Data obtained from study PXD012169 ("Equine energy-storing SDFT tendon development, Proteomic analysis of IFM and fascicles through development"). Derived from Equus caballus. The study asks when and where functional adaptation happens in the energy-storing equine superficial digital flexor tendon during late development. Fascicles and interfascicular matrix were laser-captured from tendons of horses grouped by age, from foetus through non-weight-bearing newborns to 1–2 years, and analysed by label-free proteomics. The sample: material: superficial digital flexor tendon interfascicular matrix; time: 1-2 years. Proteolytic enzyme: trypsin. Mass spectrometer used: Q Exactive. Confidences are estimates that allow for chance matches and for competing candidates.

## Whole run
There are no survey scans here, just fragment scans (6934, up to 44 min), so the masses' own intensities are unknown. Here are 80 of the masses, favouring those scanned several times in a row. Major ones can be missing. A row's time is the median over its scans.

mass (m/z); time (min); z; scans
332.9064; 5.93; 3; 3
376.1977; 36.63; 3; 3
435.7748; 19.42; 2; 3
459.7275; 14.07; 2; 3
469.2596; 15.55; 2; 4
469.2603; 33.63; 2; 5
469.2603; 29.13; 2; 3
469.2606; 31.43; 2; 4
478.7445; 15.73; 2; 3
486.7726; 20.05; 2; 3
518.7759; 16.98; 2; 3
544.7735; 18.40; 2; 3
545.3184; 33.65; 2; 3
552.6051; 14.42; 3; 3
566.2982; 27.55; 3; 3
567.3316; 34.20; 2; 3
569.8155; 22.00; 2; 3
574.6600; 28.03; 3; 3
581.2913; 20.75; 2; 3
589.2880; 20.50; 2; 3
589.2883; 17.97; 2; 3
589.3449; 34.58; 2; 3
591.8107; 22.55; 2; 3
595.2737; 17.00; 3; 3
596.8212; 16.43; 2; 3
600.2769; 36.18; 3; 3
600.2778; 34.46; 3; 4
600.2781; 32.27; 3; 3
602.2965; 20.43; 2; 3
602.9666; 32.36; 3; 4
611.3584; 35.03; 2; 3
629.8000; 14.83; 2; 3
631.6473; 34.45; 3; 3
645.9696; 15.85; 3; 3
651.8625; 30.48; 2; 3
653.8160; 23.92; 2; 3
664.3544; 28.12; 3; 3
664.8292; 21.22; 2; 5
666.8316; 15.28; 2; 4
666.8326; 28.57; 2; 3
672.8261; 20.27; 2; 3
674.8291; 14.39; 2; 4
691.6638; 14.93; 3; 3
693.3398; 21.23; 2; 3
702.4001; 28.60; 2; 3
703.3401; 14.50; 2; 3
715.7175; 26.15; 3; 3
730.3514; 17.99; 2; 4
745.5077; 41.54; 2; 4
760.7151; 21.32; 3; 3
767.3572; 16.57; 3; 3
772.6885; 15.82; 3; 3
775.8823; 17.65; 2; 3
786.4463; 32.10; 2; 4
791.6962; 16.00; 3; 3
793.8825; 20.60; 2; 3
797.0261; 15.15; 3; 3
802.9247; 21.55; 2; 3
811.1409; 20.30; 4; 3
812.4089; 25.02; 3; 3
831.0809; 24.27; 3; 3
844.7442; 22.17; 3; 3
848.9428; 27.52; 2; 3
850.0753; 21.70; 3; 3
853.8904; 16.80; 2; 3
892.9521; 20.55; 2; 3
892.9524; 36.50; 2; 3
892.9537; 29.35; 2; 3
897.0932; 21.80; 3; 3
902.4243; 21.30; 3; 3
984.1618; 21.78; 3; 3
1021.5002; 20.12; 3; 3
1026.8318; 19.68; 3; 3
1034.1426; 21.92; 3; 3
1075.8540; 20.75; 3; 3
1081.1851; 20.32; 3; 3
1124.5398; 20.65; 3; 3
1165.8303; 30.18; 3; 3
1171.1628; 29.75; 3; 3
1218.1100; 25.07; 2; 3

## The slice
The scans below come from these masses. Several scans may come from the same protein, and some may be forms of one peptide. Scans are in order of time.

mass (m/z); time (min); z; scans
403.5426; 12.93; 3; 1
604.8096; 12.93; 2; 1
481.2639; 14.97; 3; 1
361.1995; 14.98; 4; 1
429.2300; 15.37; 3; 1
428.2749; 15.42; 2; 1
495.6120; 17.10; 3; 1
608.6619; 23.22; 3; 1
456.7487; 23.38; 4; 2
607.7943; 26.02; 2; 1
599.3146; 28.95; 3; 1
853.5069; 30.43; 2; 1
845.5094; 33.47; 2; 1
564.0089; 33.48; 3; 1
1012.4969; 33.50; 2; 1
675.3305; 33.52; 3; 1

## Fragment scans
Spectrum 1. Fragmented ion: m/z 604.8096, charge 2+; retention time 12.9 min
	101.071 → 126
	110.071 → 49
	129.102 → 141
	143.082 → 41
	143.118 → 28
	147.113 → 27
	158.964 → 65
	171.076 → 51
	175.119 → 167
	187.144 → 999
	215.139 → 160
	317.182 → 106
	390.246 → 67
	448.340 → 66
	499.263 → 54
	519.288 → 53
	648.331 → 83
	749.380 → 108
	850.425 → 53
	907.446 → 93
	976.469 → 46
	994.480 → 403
What each peak is: y1 = 175.119 | y3 = 390.246 | y4 = 519.288 | y5 = 648.331 | y6 = 749.380 | y7 = 850.425 | y8 = 907.446 | y9 = 994.480 | b2 = 215.139 | y9-H2O = 976.469 | a2 = 187.144
Peptide: TLSGTTEESKR (near certain, 99%)

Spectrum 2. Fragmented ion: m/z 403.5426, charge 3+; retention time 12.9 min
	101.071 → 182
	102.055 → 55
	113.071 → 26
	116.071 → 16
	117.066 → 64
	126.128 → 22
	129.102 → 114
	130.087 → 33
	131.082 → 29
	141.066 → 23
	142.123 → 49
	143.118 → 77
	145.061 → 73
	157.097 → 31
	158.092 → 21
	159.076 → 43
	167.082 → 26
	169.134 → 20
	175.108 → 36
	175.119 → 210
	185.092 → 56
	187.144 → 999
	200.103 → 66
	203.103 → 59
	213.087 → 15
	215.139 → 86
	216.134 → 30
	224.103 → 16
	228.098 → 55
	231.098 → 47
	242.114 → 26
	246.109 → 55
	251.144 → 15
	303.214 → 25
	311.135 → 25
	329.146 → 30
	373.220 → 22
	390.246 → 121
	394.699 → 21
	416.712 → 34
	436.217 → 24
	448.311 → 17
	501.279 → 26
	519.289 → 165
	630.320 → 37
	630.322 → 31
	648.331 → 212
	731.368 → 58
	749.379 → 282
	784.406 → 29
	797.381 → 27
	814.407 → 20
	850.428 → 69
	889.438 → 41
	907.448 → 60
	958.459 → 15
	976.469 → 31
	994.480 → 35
The same neutral mass as scan 1, in a different charge state and at about the same time. Shared peaks include scan 1's y1, y3, y4, y5, y6, y7, y8 and y9.
What each peak is: y1 = 175.119 | y2 = 303.214 | y3 = 390.246 | y4 = 519.289 | y5 = 648.331 | y6 = 749.379 | y7 = 850.428 | y8 = 907.448 | y9 = 994.480 | b2 = 215.139 | y1-NH3 = 158.092 | y3-NH3 = 373.220 | y4-H2O = 501.279 | y4-H2O 2+ = 251.144 | y5-H2O = 630.320 | y6-H2O = 731.368 | y7-H2O 2+ = 416.712 | y8-H2O = 889.438 | y9-H2O = 976.469 | a2 = 187.144 | SG-CO internal = 117.066 | GT-CO internal = 131.082 | GT-H2O internal = 141.066 | SG internal = 145.061 | GT internal = 159.076 | TT-CO internal = 175.108 | TT-H2O internal = 185.092 | TT internal = 203.103 | TE-H2O internal = 213.087 | SK internal = 216.134 | SGT-H2O internal = 228.098 | TE internal = 231.098 | SGT internal = 246.109 | imm. E = 102.055
Peptide: TLSGTTEESKR (near certain, 99%)

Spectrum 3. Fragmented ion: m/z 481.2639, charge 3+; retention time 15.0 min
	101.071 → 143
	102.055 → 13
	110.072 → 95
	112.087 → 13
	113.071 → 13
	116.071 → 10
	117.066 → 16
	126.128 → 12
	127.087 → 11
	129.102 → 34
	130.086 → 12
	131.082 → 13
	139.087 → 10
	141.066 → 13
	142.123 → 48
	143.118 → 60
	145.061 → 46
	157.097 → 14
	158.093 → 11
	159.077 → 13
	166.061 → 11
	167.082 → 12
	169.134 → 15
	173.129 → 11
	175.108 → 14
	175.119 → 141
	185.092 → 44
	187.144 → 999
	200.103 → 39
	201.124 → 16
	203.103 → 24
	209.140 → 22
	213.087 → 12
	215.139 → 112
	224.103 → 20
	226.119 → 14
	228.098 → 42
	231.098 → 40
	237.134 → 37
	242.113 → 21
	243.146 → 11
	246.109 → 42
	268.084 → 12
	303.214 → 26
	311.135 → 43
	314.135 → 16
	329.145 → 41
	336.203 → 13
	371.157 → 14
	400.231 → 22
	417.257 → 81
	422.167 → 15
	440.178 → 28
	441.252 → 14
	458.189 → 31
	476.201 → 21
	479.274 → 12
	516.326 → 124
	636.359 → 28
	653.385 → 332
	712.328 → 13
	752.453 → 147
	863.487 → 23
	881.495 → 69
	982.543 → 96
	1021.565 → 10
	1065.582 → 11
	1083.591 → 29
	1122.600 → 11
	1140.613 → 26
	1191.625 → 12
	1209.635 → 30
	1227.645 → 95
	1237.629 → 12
What each peak is: y1 = 175.119 | y2 = 303.214 | y3 = 417.257 | y4 = 516.326 | y5 = 653.385 | y6 = 752.453 | y7 = 881.495 | y7 2+ = 441.252 | y8 = 982.543 | y9 = 1083.591 | y10 = 1140.613 | y11 = 1227.645 | b2 = 215.139 | y1-NH3 = 158.093 | y3-NH3 = 400.231 | y5-NH3 = 636.359 | y7-H2O = 863.487 | y9-H2O = 1065.582 | y10-H2O = 1122.600 | y11-H2O = 1209.635 | a2 = 187.144 | SG-CO internal = 117.066 | GT-CO internal = 131.082 | GT-H2O internal = 141.066 | SG internal = 145.061 | GT internal = 159.077 | LS-CO internal = 173.129 | TT-CO internal = 175.108 | TT-H2O internal = 185.092 | LS internal = 201.124 | TT internal = 203.103 | VH-CO internal = 209.140 | TE-H2O internal = 213.087 | SGT-H2O internal = 228.098 | TE internal = 231.098 | VH internal = 237.134 | NK internal = 243.146 | SGT internal = 246.109 | VHV internal = 336.203 | HVNK internal = 479.274 | imm. E = 102.055 | imm. H = 110.072 | imm. R-NH3 = 112.087
Peptide: TLSGTTEVHVNKR (near certain, 99%)

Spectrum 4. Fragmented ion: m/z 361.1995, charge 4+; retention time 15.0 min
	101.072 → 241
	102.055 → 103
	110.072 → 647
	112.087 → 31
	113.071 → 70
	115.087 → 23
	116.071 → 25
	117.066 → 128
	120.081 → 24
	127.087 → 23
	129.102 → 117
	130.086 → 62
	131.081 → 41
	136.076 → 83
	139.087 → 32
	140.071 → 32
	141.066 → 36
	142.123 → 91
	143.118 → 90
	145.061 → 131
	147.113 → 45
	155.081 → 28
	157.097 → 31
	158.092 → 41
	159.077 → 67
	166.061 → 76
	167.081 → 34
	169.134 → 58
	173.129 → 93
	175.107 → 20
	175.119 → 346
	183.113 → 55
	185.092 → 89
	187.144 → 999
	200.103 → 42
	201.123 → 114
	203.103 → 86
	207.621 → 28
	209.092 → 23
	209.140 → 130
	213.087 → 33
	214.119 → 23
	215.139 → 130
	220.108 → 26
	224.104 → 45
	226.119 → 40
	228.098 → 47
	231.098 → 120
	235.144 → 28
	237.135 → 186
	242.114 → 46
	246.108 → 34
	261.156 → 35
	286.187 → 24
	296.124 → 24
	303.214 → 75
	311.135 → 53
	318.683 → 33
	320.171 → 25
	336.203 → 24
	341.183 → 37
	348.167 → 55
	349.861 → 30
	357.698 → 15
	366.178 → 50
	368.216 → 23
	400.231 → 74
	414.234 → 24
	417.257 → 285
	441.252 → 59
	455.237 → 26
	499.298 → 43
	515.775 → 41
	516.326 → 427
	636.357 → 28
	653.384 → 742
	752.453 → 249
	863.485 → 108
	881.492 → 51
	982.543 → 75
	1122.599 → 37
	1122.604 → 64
The same neutral mass as scan 3, at another charge and at about the same time. Recurring here: that scan's y2, y3, y4, y5, y6, y7, y7 2+ and y8.
What each peak is: y1 = 175.119 | y2 = 303.214 | y3 = 417.257 | y4 = 516.326 | y5 = 653.384 | y6 = 752.453 | y7 = 881.492 | y7 2+ = 441.252 | y8 = 982.543 | b2 = 215.139 | y1-NH3 = 158.092 | y2-NH3 = 286.187 | y3-NH3 = 400.231 | y4-NH3 = 499.298 | y5-NH3 = 636.357 | y5-NH3 2+ = 318.683 | y6-NH3 2+ = 368.216 | y7-H2O = 863.485 | y10-H2O = 1122.599 | b4-H2O = 341.183 | a2 = 187.144 | SG-CO internal = 117.066 | GT-CO internal = 131.081 | GT-H2O internal = 141.066 | SG internal = 145.061 | GT internal = 159.077 | LS-CO internal = 173.129 | TT-CO internal = 175.107 | LS-H2O internal = 183.113 | TT-H2O internal = 185.092 | LS internal = 201.123 | TT internal = 203.103 | VH-CO internal = 209.140 | TE-H2O internal = 213.087 | VN internal = 214.119 | SGT-H2O internal = 228.098 | TE internal = 231.098 | VH internal = 237.135 | SGT internal = 246.108 | VHV internal = 336.203 | EVH-H2O internal = 348.167 | EVH internal = 366.178 | imm. E = 102.055 | imm. H = 110.072 | imm. R-NH3 = 112.087
Peptide: TLSGTTEVHVNKR (near certain, 99%)

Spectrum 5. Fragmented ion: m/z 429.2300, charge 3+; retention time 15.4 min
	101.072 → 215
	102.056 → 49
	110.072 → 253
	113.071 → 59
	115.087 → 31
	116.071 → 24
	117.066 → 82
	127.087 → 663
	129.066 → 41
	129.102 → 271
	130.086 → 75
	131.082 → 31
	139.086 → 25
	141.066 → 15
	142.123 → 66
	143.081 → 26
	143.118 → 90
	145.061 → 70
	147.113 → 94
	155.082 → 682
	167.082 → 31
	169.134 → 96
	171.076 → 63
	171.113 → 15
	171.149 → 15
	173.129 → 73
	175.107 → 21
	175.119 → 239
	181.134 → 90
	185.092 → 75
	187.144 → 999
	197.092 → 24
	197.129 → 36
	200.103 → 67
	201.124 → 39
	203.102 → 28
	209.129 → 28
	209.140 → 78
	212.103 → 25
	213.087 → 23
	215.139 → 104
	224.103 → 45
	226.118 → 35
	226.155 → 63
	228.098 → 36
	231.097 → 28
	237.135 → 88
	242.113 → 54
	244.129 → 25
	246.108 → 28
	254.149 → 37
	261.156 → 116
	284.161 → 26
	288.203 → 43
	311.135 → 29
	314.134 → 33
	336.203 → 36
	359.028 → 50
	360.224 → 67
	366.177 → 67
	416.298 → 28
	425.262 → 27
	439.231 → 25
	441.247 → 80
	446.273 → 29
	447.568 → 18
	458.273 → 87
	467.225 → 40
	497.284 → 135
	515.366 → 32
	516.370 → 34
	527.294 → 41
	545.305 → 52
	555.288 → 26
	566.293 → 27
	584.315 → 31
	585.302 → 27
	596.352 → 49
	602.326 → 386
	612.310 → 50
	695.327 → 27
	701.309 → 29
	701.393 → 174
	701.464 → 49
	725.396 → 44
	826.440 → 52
Relative to scan 4, the neutral mass is about 156.10 Da lighter. Recurring here: that scan's b2. Shifted by that mass: that scan's y2 to 147.113 (y1 here), y3 to 261.156 (y2 here), y4 to 360.224 (y3 here), y5 to 497.284 (y4 here), y6 to 596.352 (y5 here).
What each peak is: y1 = 147.113 | y2 = 261.156 | y2 2+ = 131.082 | y3 = 360.224 | y4 = 497.284 | y5 = 596.352 | y6 = 725.396 | y7 = 826.440 | b2 = 215.139 | y1-H2O = 129.102 | y1-NH3 = 130.086 | y2-NH3 = 244.129 | b2-H2O = 197.129 | b3-H2O = 284.161 | a2 = 187.144 | SGT-H2O internal = 228.098 | SGT internal = 246.108 | VHV internal = 336.203 | EVH internal = 366.177 | TEVH internal = 467.225 | imm. E = 102.056 | imm. H = 110.072
Peptide: TLSGTTEVHVNK (near certain, 99%)
Probably mixed in: GPSVVLKR, 2+, precursor 428.27. Ions: b2 = 155.082 | y1 = 175.119 | b3 = 242.113 | y3 = 416.298 | y4 = 515.366 | y6 = 701.464

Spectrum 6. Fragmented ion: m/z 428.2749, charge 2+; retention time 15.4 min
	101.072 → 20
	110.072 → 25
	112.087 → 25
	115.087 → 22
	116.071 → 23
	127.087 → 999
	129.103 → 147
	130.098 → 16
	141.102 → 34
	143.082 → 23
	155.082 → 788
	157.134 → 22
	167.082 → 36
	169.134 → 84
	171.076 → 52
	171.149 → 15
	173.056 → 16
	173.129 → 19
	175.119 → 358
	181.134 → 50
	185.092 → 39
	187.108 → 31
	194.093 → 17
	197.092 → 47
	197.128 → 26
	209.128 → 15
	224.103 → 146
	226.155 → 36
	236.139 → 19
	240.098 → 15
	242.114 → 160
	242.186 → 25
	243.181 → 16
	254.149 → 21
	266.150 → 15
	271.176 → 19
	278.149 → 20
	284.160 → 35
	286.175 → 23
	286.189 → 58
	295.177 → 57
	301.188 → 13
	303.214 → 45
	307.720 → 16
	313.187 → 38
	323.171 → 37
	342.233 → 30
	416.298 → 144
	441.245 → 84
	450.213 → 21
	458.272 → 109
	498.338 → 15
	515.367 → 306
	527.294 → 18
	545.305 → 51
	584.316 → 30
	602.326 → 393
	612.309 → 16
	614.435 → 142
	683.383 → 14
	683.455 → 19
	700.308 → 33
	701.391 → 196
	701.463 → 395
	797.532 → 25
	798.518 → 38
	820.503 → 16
What each peak is: y1 = 175.119 | y2 = 303.214 | y3 = 416.298 | y4 = 515.367 | y5 = 614.435 | y5 2+ = 307.720 | y6 = 701.463 | y7 = 798.518 | b2 = 155.082 | b3 = 242.114 | y2-NH3 = 286.189 | y4-NH3 = 498.338 | y6-H2O = 683.455 | y6-H2O 2+ = 342.233 | b3-H2O = 224.103 | b4-H2O = 323.171 | a2 = 127.087 | PS-H2O internal = 167.082 | PS internal = 185.092 | SV internal = 187.108 | LK internal = 242.186 | PSV-H2O internal = 266.150 | PSV internal = 284.160 | SVV internal = 286.175 | imm. R-NH3 = 112.087
Peptide: GPSVVLKR (near certain, 99%)

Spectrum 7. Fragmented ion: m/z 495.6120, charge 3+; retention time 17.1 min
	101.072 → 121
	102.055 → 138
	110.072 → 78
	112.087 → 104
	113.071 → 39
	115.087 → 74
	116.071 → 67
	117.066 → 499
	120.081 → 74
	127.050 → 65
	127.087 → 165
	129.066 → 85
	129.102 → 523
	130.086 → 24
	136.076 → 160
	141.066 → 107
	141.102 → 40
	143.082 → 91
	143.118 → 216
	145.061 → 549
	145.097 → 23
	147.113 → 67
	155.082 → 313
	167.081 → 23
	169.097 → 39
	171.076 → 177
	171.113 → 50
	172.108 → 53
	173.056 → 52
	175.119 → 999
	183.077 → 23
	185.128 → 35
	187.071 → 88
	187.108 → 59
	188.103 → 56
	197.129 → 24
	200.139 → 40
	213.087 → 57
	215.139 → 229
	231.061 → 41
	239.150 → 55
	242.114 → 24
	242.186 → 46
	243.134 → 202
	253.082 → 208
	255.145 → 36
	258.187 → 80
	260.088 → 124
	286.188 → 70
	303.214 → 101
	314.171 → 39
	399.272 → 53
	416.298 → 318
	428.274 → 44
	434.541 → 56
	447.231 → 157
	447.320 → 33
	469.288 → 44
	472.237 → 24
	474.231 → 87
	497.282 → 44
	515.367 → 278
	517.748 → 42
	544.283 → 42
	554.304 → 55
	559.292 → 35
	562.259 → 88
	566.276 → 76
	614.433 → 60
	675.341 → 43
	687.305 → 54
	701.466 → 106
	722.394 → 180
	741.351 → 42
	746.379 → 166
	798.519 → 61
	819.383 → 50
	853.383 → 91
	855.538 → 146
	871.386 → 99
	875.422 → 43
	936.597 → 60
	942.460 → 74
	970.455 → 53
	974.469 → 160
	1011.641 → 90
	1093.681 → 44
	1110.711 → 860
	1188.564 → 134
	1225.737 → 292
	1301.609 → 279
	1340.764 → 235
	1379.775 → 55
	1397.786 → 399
Compared with scan 6, the neutral mass is about 629.28 Da heavier. Recurring here: scan 6's y1, y2, y3, y4, y5, y6 and y7. Moved by the same mass: that scan's b3 to 871.386 (b9 here).
What each peak is: y1 = 175.119 | y2 = 303.214 | y3 = 416.298 | y4 = 515.367 | y4 2+ = 258.187 | y5 = 614.433 | y6 = 701.466 | y7 = 798.519 | y8 = 855.538 | y8 2+ = 428.274 | y9 = 1011.641 | y10 = 1110.711 | y11 = 1225.737 | y12 = 1340.764 | y13 = 1397.786 | b2 = 145.061 | b3 = 260.088 | b7 = 687.305 | b9 = 871.386 | b10 = 970.455 | y2-NH3 = 286.188 | y3-NH3 = 399.272 | y3-NH3 2+ = 200.139 | y10-NH3 = 1093.681 | y13-H2O = 1379.775 | b2-H2O = 127.050 | b9-H2O = 853.383 | a2 = 117.066 | a10 = 942.460 | GP-CO internal = 127.087 | GP internal = 155.082 | SV-H2O internal = 169.097 | GD internal = 173.056 | SV internal = 187.108 | DD internal = 231.061 | GPS internal = 242.114 | LK internal = 242.186 | imm. R-NH3 = 112.087
Peptide: SGDDVRGPSVVLKR (near certain, 99%)

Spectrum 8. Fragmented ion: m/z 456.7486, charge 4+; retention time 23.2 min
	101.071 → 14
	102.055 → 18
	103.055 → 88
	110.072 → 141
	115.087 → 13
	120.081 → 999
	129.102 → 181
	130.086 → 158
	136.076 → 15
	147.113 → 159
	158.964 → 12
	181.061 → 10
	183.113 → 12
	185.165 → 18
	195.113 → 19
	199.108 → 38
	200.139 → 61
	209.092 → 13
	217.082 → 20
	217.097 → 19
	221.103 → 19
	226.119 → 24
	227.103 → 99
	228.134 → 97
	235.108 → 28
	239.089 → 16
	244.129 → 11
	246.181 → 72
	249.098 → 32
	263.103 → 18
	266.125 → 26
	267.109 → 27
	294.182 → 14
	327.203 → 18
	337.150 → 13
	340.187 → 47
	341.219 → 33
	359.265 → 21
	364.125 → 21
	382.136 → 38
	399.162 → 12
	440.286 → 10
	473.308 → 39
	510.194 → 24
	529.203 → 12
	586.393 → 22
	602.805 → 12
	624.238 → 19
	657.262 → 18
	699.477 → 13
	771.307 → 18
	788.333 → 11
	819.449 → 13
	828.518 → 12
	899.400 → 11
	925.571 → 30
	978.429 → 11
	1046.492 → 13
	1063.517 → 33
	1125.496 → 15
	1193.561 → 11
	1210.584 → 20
What each peak is: y1 = 147.113 | y2 = 246.181 | y3 = 359.265 | y4 = 473.308 | y5 = 586.393 | y6 = 699.477 | y7 = 828.518 | y8 = 925.571 | b2 = 263.103 | b4 = 529.203 | b5 = 657.262 | b6 = 771.307 | b7 = 899.400 | b9 = 1125.496 | y1-H2O = 129.102 | y1-NH3 = 130.086 | a2 = 235.108 | PE-CO internal = 199.108 | LN-CO internal = 200.139 | PE-H2O internal = 209.092 | PE internal = 227.103 | LN internal = 228.134 | EH-H2O internal = 249.098 | HQ internal = 266.125 | EH internal = 267.109 | NLV internal = 327.203 | PEI internal = 340.187 | ILN internal = 341.219 | DEH-H2O internal = 364.125 | DEH internal = 382.136 | LNLV internal = 440.286 | DEHQ internal = 510.194 | imm. Q = 101.071 | imm. E = 102.055 | imm. H = 110.072 | imm. F = 120.081
Peptide: FDEHQNKPEILNLVK (near certain, 99%)

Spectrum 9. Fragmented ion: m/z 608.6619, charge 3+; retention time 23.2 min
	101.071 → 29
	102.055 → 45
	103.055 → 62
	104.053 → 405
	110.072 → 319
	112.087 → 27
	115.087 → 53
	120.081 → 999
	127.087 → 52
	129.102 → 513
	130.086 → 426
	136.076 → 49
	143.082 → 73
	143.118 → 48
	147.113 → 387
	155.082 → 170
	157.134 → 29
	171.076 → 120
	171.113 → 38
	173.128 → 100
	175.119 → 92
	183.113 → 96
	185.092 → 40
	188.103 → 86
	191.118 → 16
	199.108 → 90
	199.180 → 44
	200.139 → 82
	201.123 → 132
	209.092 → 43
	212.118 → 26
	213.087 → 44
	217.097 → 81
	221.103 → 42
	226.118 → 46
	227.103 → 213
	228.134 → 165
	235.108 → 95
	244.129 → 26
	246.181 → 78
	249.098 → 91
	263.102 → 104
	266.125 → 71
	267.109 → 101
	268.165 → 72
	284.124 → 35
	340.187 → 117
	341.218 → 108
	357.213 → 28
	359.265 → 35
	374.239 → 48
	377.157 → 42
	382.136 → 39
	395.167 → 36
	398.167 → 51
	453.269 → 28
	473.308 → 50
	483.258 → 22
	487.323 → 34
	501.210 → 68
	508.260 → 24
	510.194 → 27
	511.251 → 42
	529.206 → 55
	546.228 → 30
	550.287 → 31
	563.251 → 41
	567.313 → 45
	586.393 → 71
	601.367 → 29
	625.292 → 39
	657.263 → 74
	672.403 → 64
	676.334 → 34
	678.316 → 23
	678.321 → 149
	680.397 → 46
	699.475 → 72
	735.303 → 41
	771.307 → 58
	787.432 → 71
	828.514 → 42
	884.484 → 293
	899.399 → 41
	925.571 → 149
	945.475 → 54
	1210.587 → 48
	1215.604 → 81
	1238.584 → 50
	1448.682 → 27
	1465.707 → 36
The same neutral mass as scan 8, at another charge and at about the same time. Recurring here: that scan's y1, y2, y3, y4, y5, y6, y7 and y8.
What each peak is: y1 = 147.113 | y2 = 246.181 | y3 = 359.265 | y4 = 473.308 | y5 = 586.393 | y6 = 699.475 | y7 = 828.514 | y8 = 925.571 | b2 = 263.102 | b4 = 529.206 | b5 = 657.263 | b6 = 771.307 | b7 = 899.399 | b9 2+ = 563.251 | b10 = 1238.584 | b11 2+ = 676.334 | b12 = 1465.707 | y1-H2O = 129.102 | y1-NH3 = 130.086 | b12-NH3 = 1448.682 | a2 = 235.108 | a4 = 501.210 | a10 = 1210.587 | PEI internal = 340.187 | ILN internal = 341.218 | EHQ-H2O internal = 377.157 | DEH internal = 382.136 | EHQ internal = 395.167 | PEIL internal = 453.269 | HQNK internal = 508.260 | DEHQ internal = 510.194 | PEILN internal = 567.313 | PEILNL internal = 680.397 | imm. Q = 101.071 | imm. E = 102.055 | imm. H = 110.072 | imm. F = 120.081
Peptide: FDEHQNKPEILNLVK (near certain, 99%)

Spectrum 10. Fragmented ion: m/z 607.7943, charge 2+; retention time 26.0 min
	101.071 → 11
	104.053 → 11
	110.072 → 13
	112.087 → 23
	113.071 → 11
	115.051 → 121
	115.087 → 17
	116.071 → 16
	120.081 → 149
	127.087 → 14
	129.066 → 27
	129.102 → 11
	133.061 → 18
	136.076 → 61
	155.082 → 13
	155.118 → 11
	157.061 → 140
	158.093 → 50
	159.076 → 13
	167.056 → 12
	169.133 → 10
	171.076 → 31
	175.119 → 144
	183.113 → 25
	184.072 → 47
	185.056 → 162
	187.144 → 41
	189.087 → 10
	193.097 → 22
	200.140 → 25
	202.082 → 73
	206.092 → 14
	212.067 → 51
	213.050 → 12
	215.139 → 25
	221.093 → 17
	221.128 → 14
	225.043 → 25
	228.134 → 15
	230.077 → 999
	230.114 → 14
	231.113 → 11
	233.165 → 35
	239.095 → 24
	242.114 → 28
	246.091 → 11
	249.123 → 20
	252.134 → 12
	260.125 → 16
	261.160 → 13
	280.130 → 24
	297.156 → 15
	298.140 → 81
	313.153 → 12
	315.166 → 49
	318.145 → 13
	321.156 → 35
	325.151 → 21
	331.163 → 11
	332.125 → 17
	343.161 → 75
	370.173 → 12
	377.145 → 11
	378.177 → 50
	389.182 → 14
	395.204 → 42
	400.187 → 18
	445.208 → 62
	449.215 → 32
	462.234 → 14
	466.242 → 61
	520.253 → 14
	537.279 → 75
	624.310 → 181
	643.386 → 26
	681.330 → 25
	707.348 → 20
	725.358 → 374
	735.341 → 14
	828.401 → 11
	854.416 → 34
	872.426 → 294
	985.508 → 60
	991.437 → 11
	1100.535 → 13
What each peak is: y1 = 175.119 | y3 = 395.204 | y4 = 466.242 | y5 = 537.279 | y6 = 624.310 | y7 = 725.358 | y8 = 872.426 | y9 = 985.508 | y10 = 1100.535 | b2 = 230.077 | b3 = 343.161 | y1-NH3 = 158.093 | y2-NH3 = 321.156 | y3-NH3 = 378.177 | y4-NH3 = 449.215 | y5-NH3 = 520.253 | y7-H2O = 707.348 | y8-H2O = 854.416 | b2-H2O = 212.067 | b2-NH3 = 213.050 | b3-H2O = 325.151 | a2 = 202.082 | a3 = 315.166 | AG-CO internal = 101.071 | AG internal = 129.066 | SA internal = 159.076 | TS-H2O internal = 171.076 | TS internal = 189.087 | GY-CO internal = 193.097 | GY internal = 221.093 | FT-CO internal = 221.128 | SAA internal = 230.114 | FT-H2O internal = 231.113 | LF-CO internal = 233.165 | TSA-H2O internal = 242.114 | FT internal = 249.123 | TSA internal = 260.125 | LF internal = 261.160 | TSAA internal = 331.163 | imm. R-NH3 = 112.087 | imm. F = 120.081 | imm. Y = 136.076
Peptide: NN[+0.9840]LFTSAAGYR (very likely, 90%); else N[+0.9840]NLFTSAAGYR (long shot, 10%)
Too few site-determining ions to place the modification firmly.

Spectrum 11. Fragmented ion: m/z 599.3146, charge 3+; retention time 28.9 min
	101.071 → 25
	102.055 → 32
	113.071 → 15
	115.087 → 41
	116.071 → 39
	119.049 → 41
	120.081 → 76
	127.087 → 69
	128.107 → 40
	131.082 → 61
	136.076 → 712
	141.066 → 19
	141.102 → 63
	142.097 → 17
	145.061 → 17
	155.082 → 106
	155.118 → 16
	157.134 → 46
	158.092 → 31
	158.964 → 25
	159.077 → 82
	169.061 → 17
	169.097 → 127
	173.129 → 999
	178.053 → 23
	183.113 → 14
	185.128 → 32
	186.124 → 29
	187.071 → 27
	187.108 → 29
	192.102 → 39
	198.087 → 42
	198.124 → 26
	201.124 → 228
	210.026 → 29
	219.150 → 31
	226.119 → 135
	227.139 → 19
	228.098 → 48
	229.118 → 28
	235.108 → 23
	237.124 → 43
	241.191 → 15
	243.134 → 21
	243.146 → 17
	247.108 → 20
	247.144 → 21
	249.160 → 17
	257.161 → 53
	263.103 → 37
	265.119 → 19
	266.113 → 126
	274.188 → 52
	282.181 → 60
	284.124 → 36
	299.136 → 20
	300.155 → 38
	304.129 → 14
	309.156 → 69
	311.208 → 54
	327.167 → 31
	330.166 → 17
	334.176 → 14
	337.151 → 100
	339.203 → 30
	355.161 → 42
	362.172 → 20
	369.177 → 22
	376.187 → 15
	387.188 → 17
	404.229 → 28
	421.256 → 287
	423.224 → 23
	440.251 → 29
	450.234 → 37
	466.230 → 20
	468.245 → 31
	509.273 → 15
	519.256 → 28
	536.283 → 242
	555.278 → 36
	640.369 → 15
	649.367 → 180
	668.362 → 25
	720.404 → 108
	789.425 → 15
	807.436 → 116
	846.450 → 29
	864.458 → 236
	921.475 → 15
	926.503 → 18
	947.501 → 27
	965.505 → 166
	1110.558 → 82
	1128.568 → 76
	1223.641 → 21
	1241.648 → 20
What each peak is: y2 = 274.188 | y3 = 421.256 | y4 = 536.283 | y5 = 649.367 | y6 = 720.404 | y7 = 807.436 | y8 = 864.458 | y9 = 965.505 | y10 = 1128.568 | y11 = 1241.648 | b2 = 201.124 | b3 = 330.166 | b4 = 387.188 | b6 = 555.278 | b7 = 668.362 | y1-NH3 = 158.092 | y2-NH3 = 257.161 | y4-NH3 = 519.256 | y7-H2O = 789.425 | y8-H2O = 846.450 | y9-H2O = 947.501 | y10-H2O = 1110.558 | y11-H2O = 1223.641 | b2-H2O = 183.113 | b4-H2O = 369.177 | b5-H2O = 466.230 | a2 = 173.129 | a7 = 640.369 | GP-CO internal = 127.087 | TG-CO internal = 131.082 | TG-H2O internal = 141.066 | PA-CO internal = 141.102 | GS internal = 145.061 | GP internal = 155.082 | AL-CO internal = 157.134 | TG internal = 159.077 | EG-H2O internal = 169.061 | PA internal = 169.097 | AL internal = 185.128 | EG internal = 187.071 | FV-CO internal = 219.150 | GPA internal = 226.119 | LD internal = 229.118 | DF-CO internal = 235.108 | YT-CO internal = 237.124 | LE internal = 243.134 | YT-H2O internal = 247.108 | FV internal = 247.144 | DF internal = 263.103 | YT internal = 265.119 | EGP-H2O internal = 266.113 | PAL internal = 282.181 | EGP internal = 284.124 | LEG internal = 300.155 | GPAL internal = 339.203 | EGPA internal = 355.161 | DFV internal = 362.172 | LDF internal = 376.187 | imm. E = 102.055 | imm. F = 120.081 | imm. Y = 136.076
Peptide: SLEGPALYTGSALDFVR (near certain, 99%)

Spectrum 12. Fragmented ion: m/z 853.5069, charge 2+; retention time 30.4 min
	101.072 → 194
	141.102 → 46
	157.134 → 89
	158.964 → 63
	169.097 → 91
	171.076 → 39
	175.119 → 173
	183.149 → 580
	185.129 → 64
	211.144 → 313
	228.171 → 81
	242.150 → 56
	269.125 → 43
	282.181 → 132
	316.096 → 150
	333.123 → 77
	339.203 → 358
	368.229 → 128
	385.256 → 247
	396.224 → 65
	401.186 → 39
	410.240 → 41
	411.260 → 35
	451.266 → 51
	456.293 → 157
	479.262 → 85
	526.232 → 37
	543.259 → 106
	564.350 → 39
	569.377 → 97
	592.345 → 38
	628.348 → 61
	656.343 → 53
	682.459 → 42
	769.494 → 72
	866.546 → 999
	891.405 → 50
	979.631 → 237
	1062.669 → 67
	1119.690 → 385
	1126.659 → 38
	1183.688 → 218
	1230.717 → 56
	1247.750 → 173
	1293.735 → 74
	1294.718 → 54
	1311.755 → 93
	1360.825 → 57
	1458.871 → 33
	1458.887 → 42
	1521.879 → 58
What each peak is: y1 = 175.119 | y3 = 385.256 | y4 = 456.293 | y5 = 569.377 | y6 = 682.459 | y7 = 769.494 | y8 = 866.546 | y9 = 979.631 | y10 = 1126.659 | y11 = 1183.688 | y11 2+ = 592.345 | y12 = 1311.755 | y14 = 1521.879 | b2 = 185.129 | b3 = 282.181 | y3-NH3 = 368.229 | y10-CH4SO = 1062.669 | y11-CH4SO = 1119.690 | y12-CH4SO = 1247.750 | y12-H2O = 1293.735 | y12-NH3 = 1294.718 | y13-CH4SO = 1360.825 | a2 = 157.134 | AP-CO internal = 141.102 | AP internal = 169.097 | PL-CO internal = 183.149 | PL internal = 211.144 | LQ internal = 242.150 | QGM[+15.9949] internal = 333.123 | PLQ internal = 339.203 | PLQG internal = 396.224 | APLQ internal = 410.240 | LPSL internal = 411.260 | PLQGM[+15.9949] internal = 543.259 | PLQGM[+15.9949]L internal = 656.343 | imm. Q = 101.072
Peptide: IAPLQGM[+15.9949]LPSLLAPLR (near certain, 99%)

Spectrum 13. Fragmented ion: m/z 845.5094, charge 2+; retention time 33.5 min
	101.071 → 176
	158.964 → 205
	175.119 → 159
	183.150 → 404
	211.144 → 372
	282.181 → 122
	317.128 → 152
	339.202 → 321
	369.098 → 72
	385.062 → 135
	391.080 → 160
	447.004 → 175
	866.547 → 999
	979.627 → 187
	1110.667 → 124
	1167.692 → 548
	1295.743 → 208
Compared with scan 12, the neutral mass is about 15.99 Da lighter. The peaks in common include that scan's b3, y1, y8 and y9. Moved by the same mass: scan 12's y10 to 1110.667, y11 to 1167.692, y12 to 1295.743.
What each peak is: y1 = 175.119 | y8 = 866.547 | y9 = 979.627 | y10 = 1110.667 | y11 = 1167.692 | y12 = 1295.743 | b3 = 282.181 | PL-CO internal = 183.150 | PL internal = 211.144 | QGM internal = 317.128 | PLQ internal = 339.202 | imm. Q = 101.071
Peptide: IAPLQGMLPSLLAPLR (very likely, 90%)

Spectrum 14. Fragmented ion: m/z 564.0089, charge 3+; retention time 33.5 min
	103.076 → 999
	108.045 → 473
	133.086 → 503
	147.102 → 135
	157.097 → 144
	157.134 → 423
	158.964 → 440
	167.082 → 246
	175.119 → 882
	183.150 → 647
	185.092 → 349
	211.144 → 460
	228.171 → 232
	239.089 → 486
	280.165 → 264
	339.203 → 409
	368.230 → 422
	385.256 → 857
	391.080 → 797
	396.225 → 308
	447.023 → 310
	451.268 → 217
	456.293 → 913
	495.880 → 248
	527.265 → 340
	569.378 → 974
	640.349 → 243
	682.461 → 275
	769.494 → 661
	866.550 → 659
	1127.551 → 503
Against scan 12, the neutral mass is about 15.99 Da lighter. Recurring here: scan 12's y1, y3, y4, y5, y6, y7 and y8.
What each peak is: y1 = 175.119 | y3 = 385.256 | y4 = 456.293 | y5 = 569.378 | y6 = 682.461 | y7 = 769.494 | y8 = 866.550 | y3-NH3 = 368.230 | a2 = 157.134 | PS-CO internal = 157.097 | PS-H2O internal = 167.082 | PL-CO internal = 183.150 | PS internal = 185.092 | PL internal = 211.144 | PLQ internal = 339.203 | PLQG internal = 396.225 | PLQGM internal = 527.265 | PLQGML internal = 640.349
Peptide: IAPLQGMLPSLLAPLR (very likely, 90%)

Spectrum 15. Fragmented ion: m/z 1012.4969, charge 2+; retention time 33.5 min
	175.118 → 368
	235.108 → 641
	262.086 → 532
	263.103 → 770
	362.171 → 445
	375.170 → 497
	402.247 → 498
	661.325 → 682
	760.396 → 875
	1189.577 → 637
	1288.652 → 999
What each peak is: y1 = 175.118 | y3 = 402.247 | y6 = 661.325 | y7 = 760.396 | y11 = 1189.577 | y12 = 1288.652 | b2 = 263.103 | b3 = 362.171 | a2 = 235.108 | M[+15.9949]N internal = 262.086 | M[+15.9949]NI internal = 375.170
Peptide: DFVM[+15.9949]NIVNSLDVGSDNIR (very likely, 90%)

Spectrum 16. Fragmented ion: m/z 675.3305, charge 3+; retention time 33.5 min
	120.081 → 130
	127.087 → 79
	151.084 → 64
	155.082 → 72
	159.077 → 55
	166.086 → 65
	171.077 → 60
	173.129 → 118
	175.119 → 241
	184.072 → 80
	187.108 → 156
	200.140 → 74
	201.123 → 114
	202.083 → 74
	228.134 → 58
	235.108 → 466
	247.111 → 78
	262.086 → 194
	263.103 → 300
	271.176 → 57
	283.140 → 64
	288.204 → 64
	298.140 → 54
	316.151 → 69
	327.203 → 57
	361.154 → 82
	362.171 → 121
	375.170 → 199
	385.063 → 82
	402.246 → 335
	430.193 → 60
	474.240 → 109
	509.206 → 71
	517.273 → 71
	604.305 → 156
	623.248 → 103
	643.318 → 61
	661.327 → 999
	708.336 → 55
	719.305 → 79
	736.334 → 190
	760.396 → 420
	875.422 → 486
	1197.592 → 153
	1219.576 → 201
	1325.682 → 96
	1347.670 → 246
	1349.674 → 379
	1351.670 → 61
The same neutral mass as scan 15, at another charge and at about the same time. The peaks in common include scan 15's b2, b3, y1, y3, y6 and y7.
What each peak is: y1 = 175.119 | y2 = 288.204 | y3 = 402.246 | y4 = 517.273 | y5 = 604.305 | y6 = 661.327 | y7 = 760.396 | y8 = 875.422 | b2 = 263.103 | b3 = 362.171 | b4 = 509.206 | b5 = 623.248 | b6 = 736.334 | y2-NH3 = 271.176 | y6-H2O = 643.318 | b6-NH3 = 719.305 | a2 = 235.108 | a6 = 708.336 | SL-CO internal = 173.129 | NS-H2O internal = 184.072 | NI-CO internal = 200.140 | SL internal = 201.123 | NS internal = 202.083 | NI internal = 228.134 | VM[+15.9949] internal = 247.111 | M[+15.9949]N internal = 262.086 | SLD-H2O internal = 298.140 | SLD internal = 316.151 | NIV internal = 327.203 | VM[+15.9949]N internal = 361.154 | M[+15.9949]NI internal = 375.170 | NSLD internal = 430.193 | VM[+15.9949]NI internal = 474.240 | imm. F = 120.081
Peptide: DFVM[+15.9949]NIVNSLDVGSDNIR (near certain, 99%)

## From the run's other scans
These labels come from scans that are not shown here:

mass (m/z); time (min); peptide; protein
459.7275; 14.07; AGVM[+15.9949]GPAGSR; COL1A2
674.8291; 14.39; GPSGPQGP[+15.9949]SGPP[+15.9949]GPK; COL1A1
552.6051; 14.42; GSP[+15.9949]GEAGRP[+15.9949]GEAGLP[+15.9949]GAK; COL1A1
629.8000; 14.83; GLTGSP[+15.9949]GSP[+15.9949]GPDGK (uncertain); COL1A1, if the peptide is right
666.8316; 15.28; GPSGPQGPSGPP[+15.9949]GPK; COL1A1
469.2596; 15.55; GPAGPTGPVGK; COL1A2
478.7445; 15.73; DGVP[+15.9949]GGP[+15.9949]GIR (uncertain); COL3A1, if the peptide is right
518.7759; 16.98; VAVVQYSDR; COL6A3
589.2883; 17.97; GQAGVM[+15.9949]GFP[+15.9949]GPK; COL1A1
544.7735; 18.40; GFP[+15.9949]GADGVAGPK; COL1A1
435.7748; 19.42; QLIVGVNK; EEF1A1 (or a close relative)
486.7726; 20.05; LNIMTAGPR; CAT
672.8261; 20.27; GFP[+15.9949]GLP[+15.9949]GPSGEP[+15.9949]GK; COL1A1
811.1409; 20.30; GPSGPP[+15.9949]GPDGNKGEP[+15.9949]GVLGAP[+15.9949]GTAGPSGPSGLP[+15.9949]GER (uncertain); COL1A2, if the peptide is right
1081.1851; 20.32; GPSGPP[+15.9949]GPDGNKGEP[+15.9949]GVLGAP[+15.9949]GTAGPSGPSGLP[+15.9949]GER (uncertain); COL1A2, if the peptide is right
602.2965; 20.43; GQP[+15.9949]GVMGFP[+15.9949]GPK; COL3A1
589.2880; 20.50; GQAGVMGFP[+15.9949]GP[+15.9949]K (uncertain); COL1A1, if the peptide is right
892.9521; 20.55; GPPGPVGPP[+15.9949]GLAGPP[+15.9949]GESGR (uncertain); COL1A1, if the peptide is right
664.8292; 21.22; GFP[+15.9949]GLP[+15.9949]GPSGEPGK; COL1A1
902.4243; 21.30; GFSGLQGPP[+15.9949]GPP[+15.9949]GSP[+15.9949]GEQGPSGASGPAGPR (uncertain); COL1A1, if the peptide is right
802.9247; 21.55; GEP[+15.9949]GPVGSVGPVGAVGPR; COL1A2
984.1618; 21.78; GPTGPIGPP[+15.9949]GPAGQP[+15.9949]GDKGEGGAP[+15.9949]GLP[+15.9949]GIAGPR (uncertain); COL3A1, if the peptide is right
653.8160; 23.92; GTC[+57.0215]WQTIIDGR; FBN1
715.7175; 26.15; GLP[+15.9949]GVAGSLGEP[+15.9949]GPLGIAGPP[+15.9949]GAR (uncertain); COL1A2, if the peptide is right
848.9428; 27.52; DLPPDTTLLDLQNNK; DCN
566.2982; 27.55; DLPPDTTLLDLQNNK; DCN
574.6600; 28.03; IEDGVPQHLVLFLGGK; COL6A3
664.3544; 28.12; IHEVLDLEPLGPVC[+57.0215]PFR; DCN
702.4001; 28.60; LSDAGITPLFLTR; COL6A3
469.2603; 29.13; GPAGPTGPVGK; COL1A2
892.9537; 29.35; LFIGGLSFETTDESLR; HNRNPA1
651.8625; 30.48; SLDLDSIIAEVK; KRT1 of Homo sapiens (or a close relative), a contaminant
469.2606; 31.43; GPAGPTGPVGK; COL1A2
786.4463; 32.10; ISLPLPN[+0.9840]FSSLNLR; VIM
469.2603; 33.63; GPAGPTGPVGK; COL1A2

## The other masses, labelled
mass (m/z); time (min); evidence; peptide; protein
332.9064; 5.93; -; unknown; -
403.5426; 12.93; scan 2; TLSGTTEESKR; a variant or close relative of COL6A3
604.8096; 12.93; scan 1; TLSGTTEESKR; a variant or close relative of COL6A3
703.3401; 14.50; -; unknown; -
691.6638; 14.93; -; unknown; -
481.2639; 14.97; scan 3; TLSGTTEVHVNKR; COL6A3
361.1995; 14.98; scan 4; TLSGTTEVHVNKR; COL6A3
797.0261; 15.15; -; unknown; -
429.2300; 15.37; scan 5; TLSGTTEVHVNK; COL6A3
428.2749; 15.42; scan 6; GPSVVLKR; COL6A3
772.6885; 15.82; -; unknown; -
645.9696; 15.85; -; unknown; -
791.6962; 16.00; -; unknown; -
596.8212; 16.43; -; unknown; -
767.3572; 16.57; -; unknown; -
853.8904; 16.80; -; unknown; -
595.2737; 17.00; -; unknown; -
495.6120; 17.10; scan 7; SGDDVRGPSVVLKR; COL6A3
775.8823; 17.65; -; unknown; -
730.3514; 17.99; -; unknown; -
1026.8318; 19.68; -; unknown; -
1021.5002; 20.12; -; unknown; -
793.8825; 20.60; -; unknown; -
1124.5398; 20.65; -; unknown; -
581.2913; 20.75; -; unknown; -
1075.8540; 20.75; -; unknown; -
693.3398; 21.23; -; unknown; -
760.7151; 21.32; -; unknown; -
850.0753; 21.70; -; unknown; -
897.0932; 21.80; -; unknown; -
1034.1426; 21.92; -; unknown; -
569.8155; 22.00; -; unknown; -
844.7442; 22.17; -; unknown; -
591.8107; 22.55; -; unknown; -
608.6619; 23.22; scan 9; FDEHQNKPEILNLVK; COL6A3
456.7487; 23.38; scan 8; FDEHQNKPEILNLVK; COL6A3
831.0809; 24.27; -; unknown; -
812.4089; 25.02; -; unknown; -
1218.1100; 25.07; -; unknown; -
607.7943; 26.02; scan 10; NN[+0.9840]LFTSAAGYR (site uncertain); COL6A3
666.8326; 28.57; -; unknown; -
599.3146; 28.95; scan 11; SLEGPALYTGSALDFVR; COL6A3
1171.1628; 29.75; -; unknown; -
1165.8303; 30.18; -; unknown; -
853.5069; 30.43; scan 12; IAPLQGM[+15.9949]LPSLLAPLR; COL6A3
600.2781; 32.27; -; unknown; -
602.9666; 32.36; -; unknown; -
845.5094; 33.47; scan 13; IAPLQGMLPSLLAPLR; COL6A3
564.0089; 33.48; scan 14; IAPLQGMLPSLLAPLR; COL6A3
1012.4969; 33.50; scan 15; DFVM[+15.9949]NIVNSLDVGSDNIR; COL6A3
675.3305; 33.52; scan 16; DFVM[+15.9949]NIVNSLDVGSDNIR; COL6A3
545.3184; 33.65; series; likely a PEG-type polymer or detergent, one of a series 44.026 Da apart in neutral mass; -
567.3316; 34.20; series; likely a PEG-type polymer or detergent, one of a series 44.026 Da apart in neutral mass; -
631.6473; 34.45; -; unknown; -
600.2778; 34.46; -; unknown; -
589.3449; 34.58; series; likely a PEG-type polymer or detergent, one of a series 44.026 Da apart in neutral mass; -
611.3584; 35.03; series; likely a PEG-type polymer or detergent, one of a series 44.026 Da apart in neutral mass; -
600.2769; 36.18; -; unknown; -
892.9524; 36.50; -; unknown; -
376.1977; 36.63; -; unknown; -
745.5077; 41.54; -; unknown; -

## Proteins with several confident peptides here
- Scans 1, 2, 3, 4, 5, 6, 7, 8, 9, 10, 11, 12, 13, 14, 15 and 16: 10 peptides of Collagen alpha-3(VI) chain (COL6A3, A0A5F5PTP6) or of its close relatives.